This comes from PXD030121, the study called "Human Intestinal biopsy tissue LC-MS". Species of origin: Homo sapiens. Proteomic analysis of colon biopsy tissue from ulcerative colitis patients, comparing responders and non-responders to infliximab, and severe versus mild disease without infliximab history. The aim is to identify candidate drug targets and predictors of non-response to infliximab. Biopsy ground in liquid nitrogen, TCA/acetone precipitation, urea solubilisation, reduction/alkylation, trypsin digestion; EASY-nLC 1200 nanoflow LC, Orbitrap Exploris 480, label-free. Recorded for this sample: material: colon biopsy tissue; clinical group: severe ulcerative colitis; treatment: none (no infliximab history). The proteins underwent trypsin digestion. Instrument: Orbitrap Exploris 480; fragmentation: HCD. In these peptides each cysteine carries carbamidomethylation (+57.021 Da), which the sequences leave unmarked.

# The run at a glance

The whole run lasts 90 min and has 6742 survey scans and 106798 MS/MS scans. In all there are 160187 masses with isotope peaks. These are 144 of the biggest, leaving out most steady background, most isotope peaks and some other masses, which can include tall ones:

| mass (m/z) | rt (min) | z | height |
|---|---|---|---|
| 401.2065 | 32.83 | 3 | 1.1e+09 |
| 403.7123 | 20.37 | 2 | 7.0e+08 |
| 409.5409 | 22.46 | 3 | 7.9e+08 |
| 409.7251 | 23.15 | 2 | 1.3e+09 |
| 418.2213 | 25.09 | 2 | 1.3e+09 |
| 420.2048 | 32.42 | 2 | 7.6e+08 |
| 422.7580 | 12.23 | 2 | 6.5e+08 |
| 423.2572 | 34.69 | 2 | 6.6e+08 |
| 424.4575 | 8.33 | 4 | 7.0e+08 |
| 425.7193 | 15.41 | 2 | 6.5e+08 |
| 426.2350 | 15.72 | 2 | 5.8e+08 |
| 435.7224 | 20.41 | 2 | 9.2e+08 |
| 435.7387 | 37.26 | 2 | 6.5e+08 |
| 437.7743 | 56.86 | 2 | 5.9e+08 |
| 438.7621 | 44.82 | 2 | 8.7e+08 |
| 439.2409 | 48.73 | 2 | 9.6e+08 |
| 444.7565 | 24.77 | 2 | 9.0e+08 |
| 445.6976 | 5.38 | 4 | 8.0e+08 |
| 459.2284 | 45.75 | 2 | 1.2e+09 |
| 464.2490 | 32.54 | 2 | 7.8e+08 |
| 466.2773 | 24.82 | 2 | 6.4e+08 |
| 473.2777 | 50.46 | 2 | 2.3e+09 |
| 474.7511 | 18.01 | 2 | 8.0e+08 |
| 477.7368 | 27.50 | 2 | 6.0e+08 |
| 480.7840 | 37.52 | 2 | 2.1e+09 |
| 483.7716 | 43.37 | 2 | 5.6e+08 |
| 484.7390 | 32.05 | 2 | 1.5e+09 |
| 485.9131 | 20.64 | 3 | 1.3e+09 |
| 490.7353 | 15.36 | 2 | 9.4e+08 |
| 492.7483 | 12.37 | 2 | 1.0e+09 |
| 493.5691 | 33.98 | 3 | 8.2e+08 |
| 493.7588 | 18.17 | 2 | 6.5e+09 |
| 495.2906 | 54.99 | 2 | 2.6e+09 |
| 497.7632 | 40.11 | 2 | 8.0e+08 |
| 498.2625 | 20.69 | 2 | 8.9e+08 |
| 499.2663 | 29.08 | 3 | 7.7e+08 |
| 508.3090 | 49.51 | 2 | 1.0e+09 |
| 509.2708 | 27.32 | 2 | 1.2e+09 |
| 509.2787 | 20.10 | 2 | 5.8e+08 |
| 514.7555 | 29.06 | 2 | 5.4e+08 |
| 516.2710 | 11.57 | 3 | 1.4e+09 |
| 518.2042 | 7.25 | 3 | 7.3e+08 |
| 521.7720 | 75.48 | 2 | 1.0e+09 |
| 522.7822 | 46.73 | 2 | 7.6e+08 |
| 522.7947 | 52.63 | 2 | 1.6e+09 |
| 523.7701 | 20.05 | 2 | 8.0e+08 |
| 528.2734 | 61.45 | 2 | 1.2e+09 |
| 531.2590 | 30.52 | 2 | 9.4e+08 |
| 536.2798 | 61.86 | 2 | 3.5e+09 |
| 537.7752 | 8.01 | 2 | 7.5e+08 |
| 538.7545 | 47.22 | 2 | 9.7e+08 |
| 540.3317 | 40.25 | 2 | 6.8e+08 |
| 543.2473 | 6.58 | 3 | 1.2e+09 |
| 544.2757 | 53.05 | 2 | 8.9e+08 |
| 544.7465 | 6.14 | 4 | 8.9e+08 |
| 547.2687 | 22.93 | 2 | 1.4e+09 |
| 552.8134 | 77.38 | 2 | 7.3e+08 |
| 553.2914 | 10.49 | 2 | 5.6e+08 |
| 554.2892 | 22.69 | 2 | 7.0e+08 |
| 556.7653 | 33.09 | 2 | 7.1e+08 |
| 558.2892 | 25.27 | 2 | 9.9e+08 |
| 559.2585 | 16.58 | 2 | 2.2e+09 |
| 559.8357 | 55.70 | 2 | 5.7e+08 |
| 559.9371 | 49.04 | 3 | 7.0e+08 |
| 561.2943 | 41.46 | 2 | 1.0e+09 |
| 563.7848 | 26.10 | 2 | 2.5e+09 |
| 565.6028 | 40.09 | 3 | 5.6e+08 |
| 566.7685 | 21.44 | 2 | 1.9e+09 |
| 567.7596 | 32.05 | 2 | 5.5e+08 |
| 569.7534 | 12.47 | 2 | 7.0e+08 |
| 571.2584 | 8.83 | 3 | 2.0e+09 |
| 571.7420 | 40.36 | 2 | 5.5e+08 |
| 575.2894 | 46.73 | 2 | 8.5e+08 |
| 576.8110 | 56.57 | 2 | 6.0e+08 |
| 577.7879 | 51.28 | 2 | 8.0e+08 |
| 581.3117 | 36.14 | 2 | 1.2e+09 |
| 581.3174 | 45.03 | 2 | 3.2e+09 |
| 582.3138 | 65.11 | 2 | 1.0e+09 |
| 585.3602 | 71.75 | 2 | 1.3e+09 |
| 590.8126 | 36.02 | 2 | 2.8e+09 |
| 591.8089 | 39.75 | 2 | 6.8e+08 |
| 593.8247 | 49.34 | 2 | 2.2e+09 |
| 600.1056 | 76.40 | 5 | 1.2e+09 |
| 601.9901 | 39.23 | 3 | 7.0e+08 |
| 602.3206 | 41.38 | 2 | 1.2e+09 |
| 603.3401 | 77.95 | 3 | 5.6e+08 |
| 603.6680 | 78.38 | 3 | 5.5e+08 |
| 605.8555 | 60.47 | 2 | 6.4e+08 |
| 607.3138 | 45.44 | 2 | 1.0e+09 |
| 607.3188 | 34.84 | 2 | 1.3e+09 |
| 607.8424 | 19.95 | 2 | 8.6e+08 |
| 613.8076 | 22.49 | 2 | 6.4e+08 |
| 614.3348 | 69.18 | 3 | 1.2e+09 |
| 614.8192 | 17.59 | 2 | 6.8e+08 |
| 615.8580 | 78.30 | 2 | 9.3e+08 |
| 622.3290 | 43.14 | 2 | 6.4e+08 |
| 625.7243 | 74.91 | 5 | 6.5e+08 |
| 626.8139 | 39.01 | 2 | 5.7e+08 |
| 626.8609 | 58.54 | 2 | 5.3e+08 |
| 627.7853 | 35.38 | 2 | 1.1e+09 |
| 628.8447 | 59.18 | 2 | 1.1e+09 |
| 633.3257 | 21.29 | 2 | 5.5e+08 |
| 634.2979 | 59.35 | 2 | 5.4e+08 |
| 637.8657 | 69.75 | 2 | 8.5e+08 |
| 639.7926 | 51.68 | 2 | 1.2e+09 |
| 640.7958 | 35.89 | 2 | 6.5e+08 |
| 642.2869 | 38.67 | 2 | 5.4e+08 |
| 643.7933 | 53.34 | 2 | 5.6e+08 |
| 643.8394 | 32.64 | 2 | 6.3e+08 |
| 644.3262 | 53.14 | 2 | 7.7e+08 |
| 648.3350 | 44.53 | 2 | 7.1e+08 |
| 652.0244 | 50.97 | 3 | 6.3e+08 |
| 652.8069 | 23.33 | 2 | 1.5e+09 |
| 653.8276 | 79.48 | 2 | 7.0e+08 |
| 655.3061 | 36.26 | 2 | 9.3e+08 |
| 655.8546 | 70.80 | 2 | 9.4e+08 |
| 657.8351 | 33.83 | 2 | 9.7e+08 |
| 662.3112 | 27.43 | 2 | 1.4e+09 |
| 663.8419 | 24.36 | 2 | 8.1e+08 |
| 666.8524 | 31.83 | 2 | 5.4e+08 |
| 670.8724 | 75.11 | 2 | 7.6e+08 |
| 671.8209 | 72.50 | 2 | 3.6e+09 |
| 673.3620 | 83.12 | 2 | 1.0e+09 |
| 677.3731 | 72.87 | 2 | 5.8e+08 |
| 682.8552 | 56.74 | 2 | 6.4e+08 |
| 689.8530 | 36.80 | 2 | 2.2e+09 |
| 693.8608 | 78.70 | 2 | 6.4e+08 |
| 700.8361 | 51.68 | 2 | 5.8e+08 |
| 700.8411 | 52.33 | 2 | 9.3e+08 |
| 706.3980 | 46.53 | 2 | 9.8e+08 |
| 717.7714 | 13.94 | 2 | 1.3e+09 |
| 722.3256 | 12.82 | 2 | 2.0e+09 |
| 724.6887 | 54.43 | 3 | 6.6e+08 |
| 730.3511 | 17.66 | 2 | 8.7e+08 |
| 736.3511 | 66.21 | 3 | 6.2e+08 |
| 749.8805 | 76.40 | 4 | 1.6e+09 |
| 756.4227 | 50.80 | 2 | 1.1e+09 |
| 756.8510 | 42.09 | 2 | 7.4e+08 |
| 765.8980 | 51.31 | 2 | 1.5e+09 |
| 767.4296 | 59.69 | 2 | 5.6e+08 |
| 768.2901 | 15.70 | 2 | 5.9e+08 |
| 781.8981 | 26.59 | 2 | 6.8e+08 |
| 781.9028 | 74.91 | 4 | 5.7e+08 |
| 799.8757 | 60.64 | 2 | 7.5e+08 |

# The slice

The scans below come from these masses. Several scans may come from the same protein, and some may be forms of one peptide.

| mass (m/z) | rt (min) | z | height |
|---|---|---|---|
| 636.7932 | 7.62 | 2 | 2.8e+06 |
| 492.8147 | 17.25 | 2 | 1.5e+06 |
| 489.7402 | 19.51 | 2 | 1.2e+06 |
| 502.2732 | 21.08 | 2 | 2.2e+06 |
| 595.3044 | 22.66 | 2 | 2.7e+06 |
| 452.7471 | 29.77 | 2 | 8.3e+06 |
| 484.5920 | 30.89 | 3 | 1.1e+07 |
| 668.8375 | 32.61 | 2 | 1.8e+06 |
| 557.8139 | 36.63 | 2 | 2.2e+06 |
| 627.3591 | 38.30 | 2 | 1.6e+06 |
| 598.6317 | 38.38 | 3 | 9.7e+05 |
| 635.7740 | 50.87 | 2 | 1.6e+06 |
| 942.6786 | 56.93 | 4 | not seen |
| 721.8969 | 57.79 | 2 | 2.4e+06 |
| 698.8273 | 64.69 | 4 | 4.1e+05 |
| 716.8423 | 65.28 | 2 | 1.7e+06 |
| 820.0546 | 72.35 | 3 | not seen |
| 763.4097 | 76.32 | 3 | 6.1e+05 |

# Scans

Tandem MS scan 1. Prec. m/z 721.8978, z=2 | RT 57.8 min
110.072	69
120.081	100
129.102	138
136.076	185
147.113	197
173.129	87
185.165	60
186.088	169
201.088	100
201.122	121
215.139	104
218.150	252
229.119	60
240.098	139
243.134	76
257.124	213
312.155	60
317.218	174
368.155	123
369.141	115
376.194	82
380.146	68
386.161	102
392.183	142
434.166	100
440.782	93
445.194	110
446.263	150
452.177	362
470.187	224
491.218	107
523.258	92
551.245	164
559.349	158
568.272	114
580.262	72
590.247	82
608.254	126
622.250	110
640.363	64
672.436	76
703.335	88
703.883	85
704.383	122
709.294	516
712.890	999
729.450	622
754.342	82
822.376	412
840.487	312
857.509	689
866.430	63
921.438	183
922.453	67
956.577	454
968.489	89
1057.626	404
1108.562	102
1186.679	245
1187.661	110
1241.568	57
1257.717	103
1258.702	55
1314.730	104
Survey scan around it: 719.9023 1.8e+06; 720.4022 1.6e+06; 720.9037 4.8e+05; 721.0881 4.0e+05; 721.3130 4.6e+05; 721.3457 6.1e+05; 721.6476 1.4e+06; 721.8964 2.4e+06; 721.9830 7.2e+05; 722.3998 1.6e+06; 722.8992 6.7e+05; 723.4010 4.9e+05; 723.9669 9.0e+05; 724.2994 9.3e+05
Rank 1: QGAETVQGLLEVAK
Confidence: 99%
Protein: Nucleoside diphosphate phosphatase ENTPD5 (ENTPD5, O75356)
Fragment matches: 712.890 is parent-18^2+, 857.509 is y8, 729.450 is y7, 956.577 is y9, 1057.626 is y10, 840.487 is y8-17, 218.150 is y2, 1186.679 is y11, 470.187 is b5-17, 257.124 is b3, 147.113 is y1, 317.218 is y3, 186.088 is b2, 559.349 is y5, 446.263 is y4, 240.098 is b3-17, 129.102 is y1-18, 368.155 is b4-18, 201.122 is y2-17, 369.141 is b4-17, 568.272 is b6-18, 1314.730 is y13, 215.139 is int LE-28, 1257.717 is y12, 1108.562 is b11-18, 201.088 is int AE, 754.342 is b8-17, 672.436 is y6, 243.134 is int LE, 866.430 is b9-18, 229.119 is int EV

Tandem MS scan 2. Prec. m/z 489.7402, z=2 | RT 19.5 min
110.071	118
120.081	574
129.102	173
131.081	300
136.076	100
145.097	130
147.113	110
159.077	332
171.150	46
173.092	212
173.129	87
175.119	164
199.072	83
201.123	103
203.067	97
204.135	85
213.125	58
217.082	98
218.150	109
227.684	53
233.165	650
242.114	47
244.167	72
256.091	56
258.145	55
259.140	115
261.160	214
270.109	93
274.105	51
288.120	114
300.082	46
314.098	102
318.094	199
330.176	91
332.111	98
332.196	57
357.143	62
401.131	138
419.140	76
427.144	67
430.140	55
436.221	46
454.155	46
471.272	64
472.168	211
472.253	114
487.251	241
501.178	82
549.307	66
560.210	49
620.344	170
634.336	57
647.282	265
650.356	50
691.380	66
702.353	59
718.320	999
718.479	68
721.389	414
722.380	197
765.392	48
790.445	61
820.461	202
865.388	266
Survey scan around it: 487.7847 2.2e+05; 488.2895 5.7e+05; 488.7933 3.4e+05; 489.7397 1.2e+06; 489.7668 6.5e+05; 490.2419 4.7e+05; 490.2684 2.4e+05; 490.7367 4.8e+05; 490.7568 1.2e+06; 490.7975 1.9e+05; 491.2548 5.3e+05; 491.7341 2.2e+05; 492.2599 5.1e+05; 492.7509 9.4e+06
Rank 1: LFACGPDAK
Confidence: 99%
Protein: Ferroportin (SLC40A1, Q9NP59)
Fragment matches: 718.320 is y7, 233.165 is a2, 120.081 is F immonium, 865.388 is y8, 647.282 is y6, 487.251 is y5, 261.160 is b2, 129.102 is y1-18, 147.113 is y1, 218.150 is y2, 201.123 is y2-17, 270.109 is int GPD, 332.196 is b3, 430.140 is int CGPD

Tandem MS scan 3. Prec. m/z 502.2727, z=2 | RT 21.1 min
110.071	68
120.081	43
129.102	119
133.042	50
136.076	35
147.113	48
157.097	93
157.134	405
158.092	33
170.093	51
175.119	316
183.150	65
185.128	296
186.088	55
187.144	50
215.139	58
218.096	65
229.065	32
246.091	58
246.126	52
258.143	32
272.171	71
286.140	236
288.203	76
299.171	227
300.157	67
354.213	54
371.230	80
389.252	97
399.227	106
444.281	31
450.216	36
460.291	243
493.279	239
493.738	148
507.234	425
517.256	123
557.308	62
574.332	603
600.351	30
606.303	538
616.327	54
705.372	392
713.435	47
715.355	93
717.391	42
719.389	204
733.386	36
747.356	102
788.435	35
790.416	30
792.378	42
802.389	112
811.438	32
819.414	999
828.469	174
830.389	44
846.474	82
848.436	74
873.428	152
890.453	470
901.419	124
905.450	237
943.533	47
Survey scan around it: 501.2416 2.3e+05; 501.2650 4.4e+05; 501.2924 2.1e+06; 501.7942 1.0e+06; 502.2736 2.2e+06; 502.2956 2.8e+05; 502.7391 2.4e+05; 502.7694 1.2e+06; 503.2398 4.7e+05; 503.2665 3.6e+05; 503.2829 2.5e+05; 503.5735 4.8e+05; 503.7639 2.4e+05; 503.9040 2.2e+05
Rank 1: LANMNATIR
Confidence: 99%
Protein: Ferroportin (SLC40A1, Q9NP59)
Fragment matches: 819.414 is y7, 574.332 is y5, 890.453 is y8, 157.134 is a2, 705.372 is y6, 175.119 is y1, 185.128 is b2, 460.291 is y4, 299.171 is b3, 873.428 is y8-17, 802.389 is y7-17, 389.252 is y3, 288.203 is y2, 218.096 is int NM-28, 557.308 is y5-17, 215.139 is int TI, 246.091 is int NM, 186.088 is int AN, 187.144 is int TI-28, 158.092 is y1-17

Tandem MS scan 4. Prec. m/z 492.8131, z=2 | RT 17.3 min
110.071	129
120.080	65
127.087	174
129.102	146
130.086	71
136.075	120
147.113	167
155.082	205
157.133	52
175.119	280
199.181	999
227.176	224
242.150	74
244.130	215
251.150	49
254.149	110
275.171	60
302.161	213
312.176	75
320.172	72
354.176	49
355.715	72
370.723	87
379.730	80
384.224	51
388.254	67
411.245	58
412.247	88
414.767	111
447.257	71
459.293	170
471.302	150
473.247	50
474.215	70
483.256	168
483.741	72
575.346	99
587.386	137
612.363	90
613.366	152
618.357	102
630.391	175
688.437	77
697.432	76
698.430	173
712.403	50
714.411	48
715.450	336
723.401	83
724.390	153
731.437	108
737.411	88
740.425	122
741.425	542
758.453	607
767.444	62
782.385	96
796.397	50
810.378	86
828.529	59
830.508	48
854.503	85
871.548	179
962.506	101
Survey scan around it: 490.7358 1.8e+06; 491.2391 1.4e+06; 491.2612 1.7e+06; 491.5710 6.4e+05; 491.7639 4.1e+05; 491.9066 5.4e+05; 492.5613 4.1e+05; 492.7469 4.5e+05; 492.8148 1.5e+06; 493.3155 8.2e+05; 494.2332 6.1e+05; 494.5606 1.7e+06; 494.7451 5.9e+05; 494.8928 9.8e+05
Rank 1: IIQK(+43.01)ALQK
Confidence: 90%
Protein: Calpain-2 catalytic subunit (CAPN2, P17655)
Fragment matches: 199.181 is a2, 758.453 is y6, 741.425 is y6-17, 227.176 is b2, 871.548 is y7, 630.391 is y5, 459.293 is y4, 147.113 is y1, 613.366 is y5-17, 129.102 is y1-18, 854.503 is y7-17, 379.730 is y6^2+, 242.150 is int IQ, 130.086 is y1-17, 388.254 is y3, 275.171 is y2, 411.245 is b7-17^2+

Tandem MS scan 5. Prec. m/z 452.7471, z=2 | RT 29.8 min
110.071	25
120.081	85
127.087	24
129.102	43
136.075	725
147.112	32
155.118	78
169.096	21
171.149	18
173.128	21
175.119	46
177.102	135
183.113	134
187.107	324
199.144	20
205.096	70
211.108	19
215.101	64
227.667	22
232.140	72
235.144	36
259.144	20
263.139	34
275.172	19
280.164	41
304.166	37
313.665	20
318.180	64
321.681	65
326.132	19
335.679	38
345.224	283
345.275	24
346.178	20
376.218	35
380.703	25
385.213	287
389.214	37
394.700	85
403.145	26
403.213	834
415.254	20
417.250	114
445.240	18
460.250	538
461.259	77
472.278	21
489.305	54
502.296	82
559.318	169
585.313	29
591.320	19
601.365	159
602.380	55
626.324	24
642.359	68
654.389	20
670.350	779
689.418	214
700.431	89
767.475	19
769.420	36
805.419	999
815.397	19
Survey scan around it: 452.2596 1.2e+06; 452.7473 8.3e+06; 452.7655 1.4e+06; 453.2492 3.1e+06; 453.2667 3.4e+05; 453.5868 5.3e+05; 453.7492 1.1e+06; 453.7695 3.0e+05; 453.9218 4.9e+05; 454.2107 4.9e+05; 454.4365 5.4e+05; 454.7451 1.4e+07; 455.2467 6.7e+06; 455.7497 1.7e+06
Rank 1: VYT(-18.01)VDLGR
Confidence: 90%
Protein: Polymeric immunoglobulin receptor (PIGR, P01833)
Fragment matches: 805.419 is y7, 403.213 is y7^2+, 136.075 is Y immonium, 460.250 is y4, 187.107 is int VD-28, 345.224 is y3, 559.318 is y5, 183.113 is int T(-18.01)V, 417.250 is a4, 394.700 is y7-17^2+, 155.118 is int T(-18.01)V-28, 232.140 is y2, 642.359 is y6, 321.681 is y6^2+, 318.180 is a3, 215.101 is int VD, 175.119 is y1, 280.164 is y5^2+, 235.144 is a2, 263.139 is b2, 346.178 is b3, 445.240 is b4

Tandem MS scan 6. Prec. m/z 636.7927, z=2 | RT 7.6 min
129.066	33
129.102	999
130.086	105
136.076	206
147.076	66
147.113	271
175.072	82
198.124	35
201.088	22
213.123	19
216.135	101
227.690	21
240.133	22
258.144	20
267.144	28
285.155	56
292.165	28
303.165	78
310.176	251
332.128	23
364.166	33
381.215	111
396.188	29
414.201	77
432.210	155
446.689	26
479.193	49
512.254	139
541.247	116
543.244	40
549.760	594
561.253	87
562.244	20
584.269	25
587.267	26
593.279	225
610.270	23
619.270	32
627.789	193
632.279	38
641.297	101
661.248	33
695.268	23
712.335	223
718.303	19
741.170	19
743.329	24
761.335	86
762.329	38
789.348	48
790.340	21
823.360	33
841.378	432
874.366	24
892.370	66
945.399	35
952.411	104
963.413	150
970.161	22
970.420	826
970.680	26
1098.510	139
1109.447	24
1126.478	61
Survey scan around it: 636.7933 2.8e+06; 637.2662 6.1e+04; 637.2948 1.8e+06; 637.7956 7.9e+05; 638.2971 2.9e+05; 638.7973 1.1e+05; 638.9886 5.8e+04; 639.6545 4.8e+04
Rank 1: SSKEEAEMAYK
Confidence: 99%
Protein: Polymeric immunoglobulin receptor (PIGR, P01833)
Fragment matches: 129.102 is y1-18, 970.420 is y8, 549.760 is y9^2+, 841.378 is y7, 147.113 is y1, 310.176 is y2, 593.279 is y10^2+, 712.335 is y6, 136.076 is Y immonium, 627.789 is parent-18^2+, 432.210 is b4, 963.413 is b9, 1098.510 is y9, 512.254 is y4, 541.247 is y9-17^2+, 381.215 is y3, 130.086 is y1-17, 952.411 is y8-18, 641.297 is y5, 216.135 is int SK, 561.253 is b5, 761.335 is b7, 175.072 is b2, 303.165 is b3, 414.201 is b4-18, 147.076 is a2, 892.370 is b8, 1126.478 is b10, 285.155 is b3-18, 543.244 is b5-18, 945.399 is b9-18, 198.124 is int SK-18, 823.360 is y7-18, 292.165 is y2-18, 446.689 is b8^2+, 584.269 is y10-18^2+, 743.329 is b7-18, 1109.447 is b10-17, 874.366 is b8-18, 332.128 is int AEM, 240.133 is int KE-18, 201.088 is int EA, 258.144 is int KE

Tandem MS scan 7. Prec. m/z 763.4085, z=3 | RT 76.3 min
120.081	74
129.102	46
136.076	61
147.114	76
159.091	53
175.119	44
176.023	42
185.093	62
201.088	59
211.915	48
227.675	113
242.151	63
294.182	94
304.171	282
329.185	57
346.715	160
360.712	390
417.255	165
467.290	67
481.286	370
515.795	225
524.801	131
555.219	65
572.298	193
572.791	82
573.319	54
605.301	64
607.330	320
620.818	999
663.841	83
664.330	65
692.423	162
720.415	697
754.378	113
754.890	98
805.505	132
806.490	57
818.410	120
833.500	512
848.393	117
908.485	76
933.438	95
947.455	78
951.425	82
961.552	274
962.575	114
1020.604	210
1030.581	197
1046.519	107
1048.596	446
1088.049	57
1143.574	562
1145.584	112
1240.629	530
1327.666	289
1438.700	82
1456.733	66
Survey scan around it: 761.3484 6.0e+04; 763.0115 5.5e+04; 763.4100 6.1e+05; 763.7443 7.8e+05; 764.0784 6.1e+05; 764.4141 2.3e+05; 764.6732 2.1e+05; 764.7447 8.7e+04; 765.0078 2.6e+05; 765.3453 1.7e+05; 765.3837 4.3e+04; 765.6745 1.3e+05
Rank 1: RIHEAIIQSPPIDYFDVFK
Confidence: 99%
Protein: Damage-control phosphatase ARMT1 (ARMT1, Q9H993)
Fragment matches: 620.818 is y10^2+, 720.415 is b6, 1143.574 is y9, 1240.629 is y10, 833.500 is b7, 1048.596 is b9, 360.712 is b6^2+, 481.286 is b8^2+, 607.330 is b5, 1327.666 is y11, 304.171 is b5^2+, 961.552 is b8, 515.795 is b9-18^2+, 1020.604 is a9, 1030.581 is b9-18, 572.298 is y9^2+, 417.255 is b7^2+, 692.423 is a6, 805.505 is a7, 524.801 is b9^2+, 818.410 is y6, 1046.519 is y8, 933.438 is y7, 294.182 is y2, 1438.700 is y12-17, 147.114 is y1, 120.081 is F immonium, 664.330 is y11^2+, 242.151 is int IQ, 185.093 is int SP, 136.076 is Y immonium, 201.088 is int EA, 329.185 is int IQS, 573.319 is b10^2+, 129.102 is y1-18

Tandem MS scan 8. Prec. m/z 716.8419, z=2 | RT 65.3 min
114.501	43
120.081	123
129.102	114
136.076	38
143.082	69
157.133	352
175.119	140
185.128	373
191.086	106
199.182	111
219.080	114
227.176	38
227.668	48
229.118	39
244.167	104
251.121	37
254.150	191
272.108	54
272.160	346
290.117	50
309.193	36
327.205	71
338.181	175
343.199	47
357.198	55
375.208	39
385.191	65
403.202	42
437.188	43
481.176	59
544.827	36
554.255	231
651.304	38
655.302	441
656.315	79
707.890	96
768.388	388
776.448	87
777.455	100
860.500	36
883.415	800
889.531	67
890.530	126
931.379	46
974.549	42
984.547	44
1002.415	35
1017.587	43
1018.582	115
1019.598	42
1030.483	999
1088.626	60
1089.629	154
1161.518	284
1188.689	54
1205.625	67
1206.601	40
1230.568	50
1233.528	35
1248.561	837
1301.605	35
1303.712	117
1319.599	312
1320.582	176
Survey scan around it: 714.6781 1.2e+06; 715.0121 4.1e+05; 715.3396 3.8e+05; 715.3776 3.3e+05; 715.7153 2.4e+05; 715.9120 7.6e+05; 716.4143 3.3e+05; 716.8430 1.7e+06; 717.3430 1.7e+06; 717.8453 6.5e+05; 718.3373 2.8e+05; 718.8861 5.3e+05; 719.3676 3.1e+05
Rank 1: IASMFDLTSEYR
Confidence: 99%
Protein: Dedicator of cytokinesis protein 8 (DOCK8, Q8NF50)
Fragment matches: 1030.483 is y8, 1248.561 is y10, 883.415 is y7, 655.302 is y5, 768.388 is y6, 185.128 is b2, 157.133 is a2, 272.160 is b3, 1319.599 is y11, 1161.518 is y9, 554.255 is y4, 254.150 is b3-18, 338.181 is y2, 175.119 is y1, 120.081 is F immonium, 219.080 is int SM, 191.086 is int SM-28, 244.167 is a3, 385.191 is b4-18, 481.176 is int SMFD, 272.108 is int ASM-18, 290.117 is int ASM, 437.188 is int ASMF, 403.202 is b4, 229.118 is int DL, 375.208 is a4, 136.076 is Y immonium

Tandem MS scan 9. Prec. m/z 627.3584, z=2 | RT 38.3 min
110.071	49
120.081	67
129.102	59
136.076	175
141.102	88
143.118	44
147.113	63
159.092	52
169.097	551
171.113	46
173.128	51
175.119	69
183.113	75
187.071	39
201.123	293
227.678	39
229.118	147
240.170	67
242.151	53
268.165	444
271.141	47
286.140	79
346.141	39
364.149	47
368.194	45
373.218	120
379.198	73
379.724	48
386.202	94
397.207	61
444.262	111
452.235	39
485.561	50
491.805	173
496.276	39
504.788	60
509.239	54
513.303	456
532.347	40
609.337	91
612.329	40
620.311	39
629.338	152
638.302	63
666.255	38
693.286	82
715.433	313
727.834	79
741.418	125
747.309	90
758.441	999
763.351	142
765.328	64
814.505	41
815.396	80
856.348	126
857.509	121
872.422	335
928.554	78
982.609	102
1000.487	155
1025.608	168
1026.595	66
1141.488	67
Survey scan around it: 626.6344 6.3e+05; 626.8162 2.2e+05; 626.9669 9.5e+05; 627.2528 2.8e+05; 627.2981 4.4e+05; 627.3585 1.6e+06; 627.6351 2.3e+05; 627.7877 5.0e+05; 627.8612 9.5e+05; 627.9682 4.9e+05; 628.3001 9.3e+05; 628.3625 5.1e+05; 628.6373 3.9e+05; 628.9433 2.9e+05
Rank 1: EVPAVPETLK(+43.01)K
Confidence: 85%
Other possibilities: something unlisted (prob. 15%)
Protein: Large ribosomal subunit protein uL30 (RPL7, P18124)
Fragment matches: 758.441 is y6, 513.303 is y9^2+, 268.165 is int VPA, 201.123 is a2, 1025.608 is y9, 229.118 is b2, 741.418 is y6-17, 857.509 is y7, 928.554 is y8, 379.198 is b4-18, 147.113 is y1, 397.207 is b4, 504.788 is y9-17^2+, 129.102 is y1-18, 379.724 is y6^2+, 532.347 is y4, 496.276 is b5

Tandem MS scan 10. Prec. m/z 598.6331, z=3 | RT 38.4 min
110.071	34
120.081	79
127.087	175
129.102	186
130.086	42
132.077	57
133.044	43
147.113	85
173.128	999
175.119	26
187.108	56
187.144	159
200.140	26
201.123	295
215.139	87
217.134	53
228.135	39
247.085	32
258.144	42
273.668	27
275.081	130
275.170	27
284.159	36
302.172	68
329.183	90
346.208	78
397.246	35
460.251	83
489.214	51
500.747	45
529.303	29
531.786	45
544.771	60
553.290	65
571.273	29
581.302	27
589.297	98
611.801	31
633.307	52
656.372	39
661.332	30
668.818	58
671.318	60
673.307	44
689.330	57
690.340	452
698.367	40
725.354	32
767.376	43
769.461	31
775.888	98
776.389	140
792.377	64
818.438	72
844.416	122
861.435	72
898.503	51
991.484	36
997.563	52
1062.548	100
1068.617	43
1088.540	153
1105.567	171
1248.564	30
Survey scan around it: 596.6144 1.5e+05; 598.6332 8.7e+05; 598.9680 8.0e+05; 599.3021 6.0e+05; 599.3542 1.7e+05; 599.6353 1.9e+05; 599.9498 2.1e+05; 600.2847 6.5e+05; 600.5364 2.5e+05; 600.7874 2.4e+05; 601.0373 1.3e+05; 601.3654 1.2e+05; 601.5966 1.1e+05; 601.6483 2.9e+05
Rank 1: TVTINCPFK(+43.01)TENAQK
Confidence: 90%
Protein: Polymeric immunoglobulin receptor (PIGR, P01833)
Fragment matches: 173.128 is a2, 690.340 is y6, 201.123 is b2, 129.102 is y1-18, 1105.567 is y9, 187.144 is int TI-28, 1088.540 is y9-17, 275.081 is int NC, 844.416 is y7-17, 589.297 is y5, 329.183 is y3-17, 215.139 is int TI, 147.113 is y1, 460.251 is y4, 120.081 is F immonium, 346.208 is y3, 861.435 is y7, 302.172 is b3, 553.290 is y9^2+, 544.771 is y9-17^2+, 671.318 is b6-18, 689.330 is b6, 633.307 is y10^2+, 489.214 is int TINC, 673.307 is y6-17, 133.044 is C(cam) immonium, 258.144 is y2-17, 130.086 is y1-17, 228.135 is int IN, 991.484 is y8-17, 284.159 is b3-18, 397.246 is b4-18, 247.085 is int NC-28, 1248.564 is y10-17, 661.332 is a6, 529.303 is b5, 571.273 is y5-18, 275.170 is y2, 200.140 is int IN-28

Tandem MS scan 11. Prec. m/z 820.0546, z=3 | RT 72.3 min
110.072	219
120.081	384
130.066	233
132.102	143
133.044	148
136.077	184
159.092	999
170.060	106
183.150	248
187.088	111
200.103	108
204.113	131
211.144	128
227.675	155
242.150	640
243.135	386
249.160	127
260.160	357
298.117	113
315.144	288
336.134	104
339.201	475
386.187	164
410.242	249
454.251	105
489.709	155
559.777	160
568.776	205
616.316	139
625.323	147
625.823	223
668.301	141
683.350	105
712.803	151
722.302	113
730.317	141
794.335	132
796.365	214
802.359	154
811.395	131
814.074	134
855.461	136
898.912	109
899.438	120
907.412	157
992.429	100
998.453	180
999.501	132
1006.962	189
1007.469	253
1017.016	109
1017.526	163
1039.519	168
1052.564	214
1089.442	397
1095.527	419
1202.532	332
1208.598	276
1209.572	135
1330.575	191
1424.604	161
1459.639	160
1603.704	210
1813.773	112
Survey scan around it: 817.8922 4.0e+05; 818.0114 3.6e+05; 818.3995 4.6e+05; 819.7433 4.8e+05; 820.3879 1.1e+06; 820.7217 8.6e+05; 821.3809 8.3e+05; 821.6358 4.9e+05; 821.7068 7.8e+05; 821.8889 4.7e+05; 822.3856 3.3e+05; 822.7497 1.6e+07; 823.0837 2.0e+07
Rank 1: YLCGAHSDGQLQEGSPIQAWQL
Confidence: 90%
Protein: Polymeric immunoglobulin receptor (PIGR, P01833)
Fragment matches: 159.092 is W immonium, 242.150 is y2-18, 339.201 is int PIQ, 1089.442 is b10, 243.135 is y2-17, 260.160 is y2, 1202.532 is b11, 1007.469 is b19^2+ isotope, 410.242 is int PIQA, 110.072 is H immonium, 1603.704 is b15, 1330.575 is b12, 1006.962 is b19^2+, 136.077 is Y immonium, 998.453 is b19-17^2+, 1459.639 is b13, 907.412 is b17^2+, 802.359 is b15^2+, 133.044 is C(cam) immonium, 132.102 is y1, 730.317 is b13^2+, 855.461 is y7, 249.160 is a2, 898.912 is b17-17^2+

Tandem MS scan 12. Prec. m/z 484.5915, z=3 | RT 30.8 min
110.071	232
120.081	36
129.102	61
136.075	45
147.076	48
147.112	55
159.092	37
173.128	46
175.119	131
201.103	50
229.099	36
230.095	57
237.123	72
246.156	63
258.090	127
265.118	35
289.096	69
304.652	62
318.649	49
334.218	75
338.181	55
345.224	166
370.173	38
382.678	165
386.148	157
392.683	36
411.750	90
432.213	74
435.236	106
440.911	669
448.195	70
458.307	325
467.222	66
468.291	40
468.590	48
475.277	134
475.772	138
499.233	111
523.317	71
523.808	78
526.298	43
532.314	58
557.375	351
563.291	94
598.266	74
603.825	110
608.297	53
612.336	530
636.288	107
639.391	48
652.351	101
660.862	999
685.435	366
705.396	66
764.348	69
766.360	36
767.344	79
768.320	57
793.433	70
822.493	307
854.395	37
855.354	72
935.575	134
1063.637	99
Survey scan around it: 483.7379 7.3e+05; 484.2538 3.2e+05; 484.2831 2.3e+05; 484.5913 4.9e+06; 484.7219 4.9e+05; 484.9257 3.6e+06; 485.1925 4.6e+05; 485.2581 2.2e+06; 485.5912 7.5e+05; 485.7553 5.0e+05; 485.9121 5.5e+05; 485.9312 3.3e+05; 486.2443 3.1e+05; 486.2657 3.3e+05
Rank 1: MPCQLHQVIVAR
Confidence: 99%
Protein: Calpain-2 catalytic subunit (CAPN2, P17655)
Fragment matches: 660.862 is y11^2+, 440.911 is y11^3+, 612.336 is y10^2+, 685.435 is y6, 557.375 is y5, 458.307 is y4, 822.493 is y7, 110.071 is H immonium, 345.224 is y3, 386.148 is int PCQ, 935.575 is y8, 175.119 is y1, 258.090 is int PC, 499.233 is int PCQL, 603.825 is y10-17^2+, 636.288 is int PCQLH, 652.351 is y11-17^2+, 1063.637 is y9, 411.750 is y7^2+, 523.808 is y9-17^2+, 448.195 is b7^2+, 289.096 is int CQ, 764.348 is int PCQLHQ, 246.156 is y2, 230.095 is int PC-28, 201.103 is a2, 468.291 is y8^2+, 229.099 is b2

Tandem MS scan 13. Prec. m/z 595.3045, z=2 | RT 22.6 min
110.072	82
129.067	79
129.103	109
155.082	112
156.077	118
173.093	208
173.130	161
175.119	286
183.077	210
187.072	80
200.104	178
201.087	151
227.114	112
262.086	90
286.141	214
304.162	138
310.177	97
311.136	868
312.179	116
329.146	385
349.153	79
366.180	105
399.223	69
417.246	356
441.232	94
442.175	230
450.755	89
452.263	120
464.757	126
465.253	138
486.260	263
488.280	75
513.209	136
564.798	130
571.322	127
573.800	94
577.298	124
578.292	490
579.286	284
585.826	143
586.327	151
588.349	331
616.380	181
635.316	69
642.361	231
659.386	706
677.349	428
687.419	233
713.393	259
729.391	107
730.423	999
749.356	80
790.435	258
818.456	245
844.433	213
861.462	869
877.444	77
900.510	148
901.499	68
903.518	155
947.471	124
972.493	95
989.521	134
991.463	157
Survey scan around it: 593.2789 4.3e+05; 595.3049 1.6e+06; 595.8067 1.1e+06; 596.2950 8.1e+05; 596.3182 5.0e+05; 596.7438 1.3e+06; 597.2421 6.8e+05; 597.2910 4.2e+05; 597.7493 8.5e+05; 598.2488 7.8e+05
Rank 1: EAQMAAK(+43.01)LER
Confidence: 90%
Protein: Stathmin (STMN1, P16949)
Fragment matches: 730.423 is y6, 861.462 is y7, 311.136 is b3-18, 659.386 is y5, 329.146 is b3, 417.246 is y3, 588.349 is y4, 175.119 is y1, 486.260 is y8-18^2+, 713.393 is y6-17, 642.361 is y5-17, 442.175 is b4-18, 844.433 is y7-17, 183.077 is b2-18, 173.093 is a2, 200.104 is int AQ, 201.087 is b2, 304.162 is y2, 513.209 is b5-18, 989.521 is y8, 571.322 is y4-17, 972.493 is y8-17

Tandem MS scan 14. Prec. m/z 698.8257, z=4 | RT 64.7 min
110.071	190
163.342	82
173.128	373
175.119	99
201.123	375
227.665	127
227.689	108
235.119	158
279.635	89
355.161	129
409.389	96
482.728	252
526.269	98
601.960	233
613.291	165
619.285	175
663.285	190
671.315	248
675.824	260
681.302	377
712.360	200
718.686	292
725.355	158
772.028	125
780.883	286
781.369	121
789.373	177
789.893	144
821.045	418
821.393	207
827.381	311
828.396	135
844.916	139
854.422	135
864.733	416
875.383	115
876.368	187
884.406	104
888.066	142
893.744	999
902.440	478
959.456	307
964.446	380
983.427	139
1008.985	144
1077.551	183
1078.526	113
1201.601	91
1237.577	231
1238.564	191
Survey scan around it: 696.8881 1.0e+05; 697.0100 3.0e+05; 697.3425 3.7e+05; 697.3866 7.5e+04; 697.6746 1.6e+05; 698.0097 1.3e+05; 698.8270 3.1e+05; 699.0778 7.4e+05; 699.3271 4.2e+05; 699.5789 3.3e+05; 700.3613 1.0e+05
Rank 1: ISMFCHVNPEQVICIHDVSSTYR
Confidence: 99%
Protein: CTP synthase 2 (CTPS2, Q9NRF8)
Fragment matches: 893.744 is y22^3+, 902.440 is y15^2+, 821.045 is y20^3+, 864.733 is y21^3+, 964.446 is y8, 201.123 is b2, 173.128 is a2, 827.381 is y7, 959.456 is y16^2+, 718.686 is y18^3+, 780.883 is y13-17^2+, 675.824 is y11^2+, 482.728 is y8^2+, 601.960 is y15^3+, 1237.577 is y10, 712.360 is y6, 110.071 is H immonium, 663.285 is b11-18^2+, 1077.551 is y9, 619.285 is y10^2+, 613.291 is y5, 725.355 is y12^2+, 1008.985 is y17^2+, 844.916 is y14-18^2+, 355.161 is int PEQ, 772.028 is y19^3+, 875.383 is b7, 175.119 is y1, 526.269 is y4

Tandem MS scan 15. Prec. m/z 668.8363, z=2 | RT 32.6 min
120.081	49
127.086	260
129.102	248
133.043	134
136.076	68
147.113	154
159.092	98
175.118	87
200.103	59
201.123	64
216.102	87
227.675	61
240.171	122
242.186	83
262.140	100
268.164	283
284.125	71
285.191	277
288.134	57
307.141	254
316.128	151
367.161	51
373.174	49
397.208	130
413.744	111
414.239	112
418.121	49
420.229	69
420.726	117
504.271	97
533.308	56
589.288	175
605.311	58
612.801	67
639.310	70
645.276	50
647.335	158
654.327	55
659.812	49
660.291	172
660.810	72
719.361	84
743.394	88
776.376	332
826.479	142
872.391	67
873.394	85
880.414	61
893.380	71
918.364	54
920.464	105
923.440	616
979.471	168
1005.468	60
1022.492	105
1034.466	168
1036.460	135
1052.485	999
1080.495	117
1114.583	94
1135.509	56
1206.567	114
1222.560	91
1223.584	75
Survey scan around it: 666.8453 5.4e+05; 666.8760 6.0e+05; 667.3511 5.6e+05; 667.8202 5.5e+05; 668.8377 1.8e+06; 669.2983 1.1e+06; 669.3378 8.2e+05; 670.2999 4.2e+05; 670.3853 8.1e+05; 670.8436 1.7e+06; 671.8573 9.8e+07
Rank 1: LK(+43.01)EFGNTLEDK
Confidence: 90%
Protein: Apolipoprotein C-I (APOC1, P02654)
Fragment matches: 1052.485 is y9, 923.440 is y8, 776.376 is y7, 268.164 is b2-17, 285.191 is b2, 129.102 is y1-18, 1034.466 is y9-18, 147.113 is y1, 397.208 is b3-17, 1206.567 is y10-17, 414.239 is b3, 262.140 is y2, 504.271 is y4, 719.361 is y6, 1223.584 is y10, 605.311 is y5, 120.081 is F immonium, 373.174 is y3-18

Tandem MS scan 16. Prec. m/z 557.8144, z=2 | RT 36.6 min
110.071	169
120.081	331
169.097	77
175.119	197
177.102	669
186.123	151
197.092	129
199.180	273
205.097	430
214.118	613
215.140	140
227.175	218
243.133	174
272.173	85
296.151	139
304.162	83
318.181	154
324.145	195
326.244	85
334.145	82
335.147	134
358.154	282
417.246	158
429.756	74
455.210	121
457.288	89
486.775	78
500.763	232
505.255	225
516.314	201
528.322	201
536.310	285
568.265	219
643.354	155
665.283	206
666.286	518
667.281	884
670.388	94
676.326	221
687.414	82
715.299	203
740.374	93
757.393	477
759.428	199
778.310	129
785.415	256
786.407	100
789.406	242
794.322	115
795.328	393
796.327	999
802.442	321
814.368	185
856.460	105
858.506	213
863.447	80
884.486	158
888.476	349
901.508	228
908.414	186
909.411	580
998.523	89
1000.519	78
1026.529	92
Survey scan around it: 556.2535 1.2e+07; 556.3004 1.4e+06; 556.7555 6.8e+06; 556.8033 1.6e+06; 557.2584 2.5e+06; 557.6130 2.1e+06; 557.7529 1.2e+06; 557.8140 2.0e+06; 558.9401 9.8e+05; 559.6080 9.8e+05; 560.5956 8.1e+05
Rank 1: VNVDK(+43.01)VLER
Confidence: 90%
Protein: Vesicle-associated membrane protein 2 (VAMP2, P63027) (or a close relative)
Fragment matches: 214.118 is b2, 802.442 is y6, 785.415 is y6-17, 901.508 is y7, 516.314 is y4, 175.119 is y1, 884.486 is y7-17, 417.246 is y3, 186.123 is a2, 197.092 is b2-17, 670.388 is y5-17, 998.523 is y8-17, 304.162 is y2, 687.414 is y5

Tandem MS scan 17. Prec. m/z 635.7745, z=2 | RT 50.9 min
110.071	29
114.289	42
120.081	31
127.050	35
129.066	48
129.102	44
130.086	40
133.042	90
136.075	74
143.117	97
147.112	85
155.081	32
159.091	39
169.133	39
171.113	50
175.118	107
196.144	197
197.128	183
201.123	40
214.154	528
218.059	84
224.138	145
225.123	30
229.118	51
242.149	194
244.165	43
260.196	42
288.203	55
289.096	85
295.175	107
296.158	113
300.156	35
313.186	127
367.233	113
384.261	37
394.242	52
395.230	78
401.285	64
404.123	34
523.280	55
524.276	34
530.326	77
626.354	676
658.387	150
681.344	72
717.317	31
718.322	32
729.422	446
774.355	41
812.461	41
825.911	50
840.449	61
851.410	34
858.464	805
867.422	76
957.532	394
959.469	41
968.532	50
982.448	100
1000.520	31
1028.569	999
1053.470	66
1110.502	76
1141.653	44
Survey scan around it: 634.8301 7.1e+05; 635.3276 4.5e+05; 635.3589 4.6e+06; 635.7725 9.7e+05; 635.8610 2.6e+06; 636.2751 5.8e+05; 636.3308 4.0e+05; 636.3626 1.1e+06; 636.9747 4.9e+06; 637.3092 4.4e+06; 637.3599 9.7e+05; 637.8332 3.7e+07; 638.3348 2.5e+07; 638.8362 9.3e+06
Rank 1: CGADWEEYIK
Confidence: 90%
Protein: Damage-control phosphatase ARMT1 (ARMT1, Q9H993)
Fragment matches: 982.448 is y7, 133.042 is a1, 289.096 is b3, 147.112 is y1, 218.059 is b2, 1110.502 is y9, 867.422 is y6, 136.075 is Y immonium, 681.344 is y5, 129.102 is y1-18, 260.196 is y2, 130.086 is y1-17, 159.091 is W immonium, 404.123 is b4
Likely interfering peptide: QIAVEAQEILR, charge 2, m/z 635.36; its peaks: 175.118 is y1, 242.149 is b2, 288.203 is y2, 313.186 is b3, 401.285 is y3, 530.326 is y4, 658.387 is y5, 729.422 is y6, 858.464 is y7, 957.532 is y8, 1028.569 is y9, 1141.653 is y10

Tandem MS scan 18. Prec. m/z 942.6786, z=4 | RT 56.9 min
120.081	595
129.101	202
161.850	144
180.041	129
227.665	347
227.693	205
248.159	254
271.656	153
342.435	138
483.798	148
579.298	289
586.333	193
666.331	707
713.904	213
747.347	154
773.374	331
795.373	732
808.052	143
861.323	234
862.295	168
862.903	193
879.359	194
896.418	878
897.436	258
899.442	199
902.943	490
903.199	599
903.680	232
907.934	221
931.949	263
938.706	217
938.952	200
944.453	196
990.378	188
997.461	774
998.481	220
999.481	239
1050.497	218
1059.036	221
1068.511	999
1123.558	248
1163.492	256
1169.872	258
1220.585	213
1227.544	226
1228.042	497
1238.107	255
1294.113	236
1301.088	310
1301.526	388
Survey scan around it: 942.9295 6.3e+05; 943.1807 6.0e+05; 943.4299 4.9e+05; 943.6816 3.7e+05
Rank 1: EFGANDNMGASSITQETSLGGKEEFVATTESTTETK
Confidence: 90%
Protein: Polymeric immunoglobulin receptor (PIGR, P01833)
Fragment matches: 1068.511 is y10, 896.418 is y8, 997.461 is y9, 795.373 is y7, 666.331 is y6, 120.081 is F immonium, 1228.042 is b24^2+ isotope, 1301.088 is b25^2+, 579.298 is y5, 248.159 is y2, 999.481 is y19-17^2+, 1294.113 is y24^2+, 861.323 is b8-18, 1227.544 is b24^2+, 907.934 is y17^2+, 1050.497 is y10-18, 129.101 is y1-18, 990.378 is b10-17, 862.295 is b8-17

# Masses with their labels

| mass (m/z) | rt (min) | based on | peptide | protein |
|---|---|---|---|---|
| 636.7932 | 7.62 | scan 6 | SSKEEAEMAYK | PIGR |
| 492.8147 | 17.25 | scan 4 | IIQK(+43.01)ALQK | CAPN2 |
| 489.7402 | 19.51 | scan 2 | LFACGPDAK | SLC40A1 |
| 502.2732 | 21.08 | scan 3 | LANMNATIR | SLC40A1 |
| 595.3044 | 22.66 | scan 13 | EAQMAAK(+43.01)LER | STMN1 |
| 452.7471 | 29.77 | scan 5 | VYT(-18.01)VDLGR | PIGR |
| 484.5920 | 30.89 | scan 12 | MPCQLHQVIVAR | CAPN2 |
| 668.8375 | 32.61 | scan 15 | LK(+43.01)EFGNTLEDK | APOC1 |
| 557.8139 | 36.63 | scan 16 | VNVDK(+43.01)VLER | VAMP2 (or a close relative) |
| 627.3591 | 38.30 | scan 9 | EVPAVPETLK(+43.01)K | RPL7 |
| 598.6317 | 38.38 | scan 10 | TVTINCPFK(+43.01)TENAQK | PIGR |
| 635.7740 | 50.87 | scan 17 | CGADWEEYIK | ARMT1 |
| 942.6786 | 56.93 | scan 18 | EFGANDNMGASSITQETSLGGKEEFVATTESTTETK | PIGR |
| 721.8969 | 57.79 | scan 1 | QGAETVQGLLEVAK | ENTPD5 |
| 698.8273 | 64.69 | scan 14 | ISMFCHVNPEQVICIHDVSSTYR | CTPS2 |
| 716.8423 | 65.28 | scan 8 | IASMFDLTSEYR | DOCK8 |
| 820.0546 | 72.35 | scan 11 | YLCGAHSDGQLQEGSPIQAWQL | PIGR |
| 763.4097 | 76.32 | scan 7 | RIHEAIIQSPPIDYFDVFK | ARMT1 |

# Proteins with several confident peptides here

- Scans 2 and 3: 2 peptides of Ferroportin (SLC40A1, Q9NP59). These scans cover residues 170-178 and 550-558 of its 571 residues.
- Scans 4 and 12: 2 peptides of Calpain-2 catalytic subunit (CAPN2, P17655). These scans cover residues 227-234 and 638-649 of its 700 residues.
- Scans 5, 6, 10, 11 and 18: 5 peptides of Polymeric immunoglobulin receptor (PIGR, P01833). These scans cover residues 139-161, 323-344, 691-726 and 734-744 of its 764 residues.
- Scans 7 and 17: 2 peptides of Damage-control phosphatase ARMT1 (ARMT1, Q9H993). These scans cover residues 123-141 and 315-324 of its 441 residues.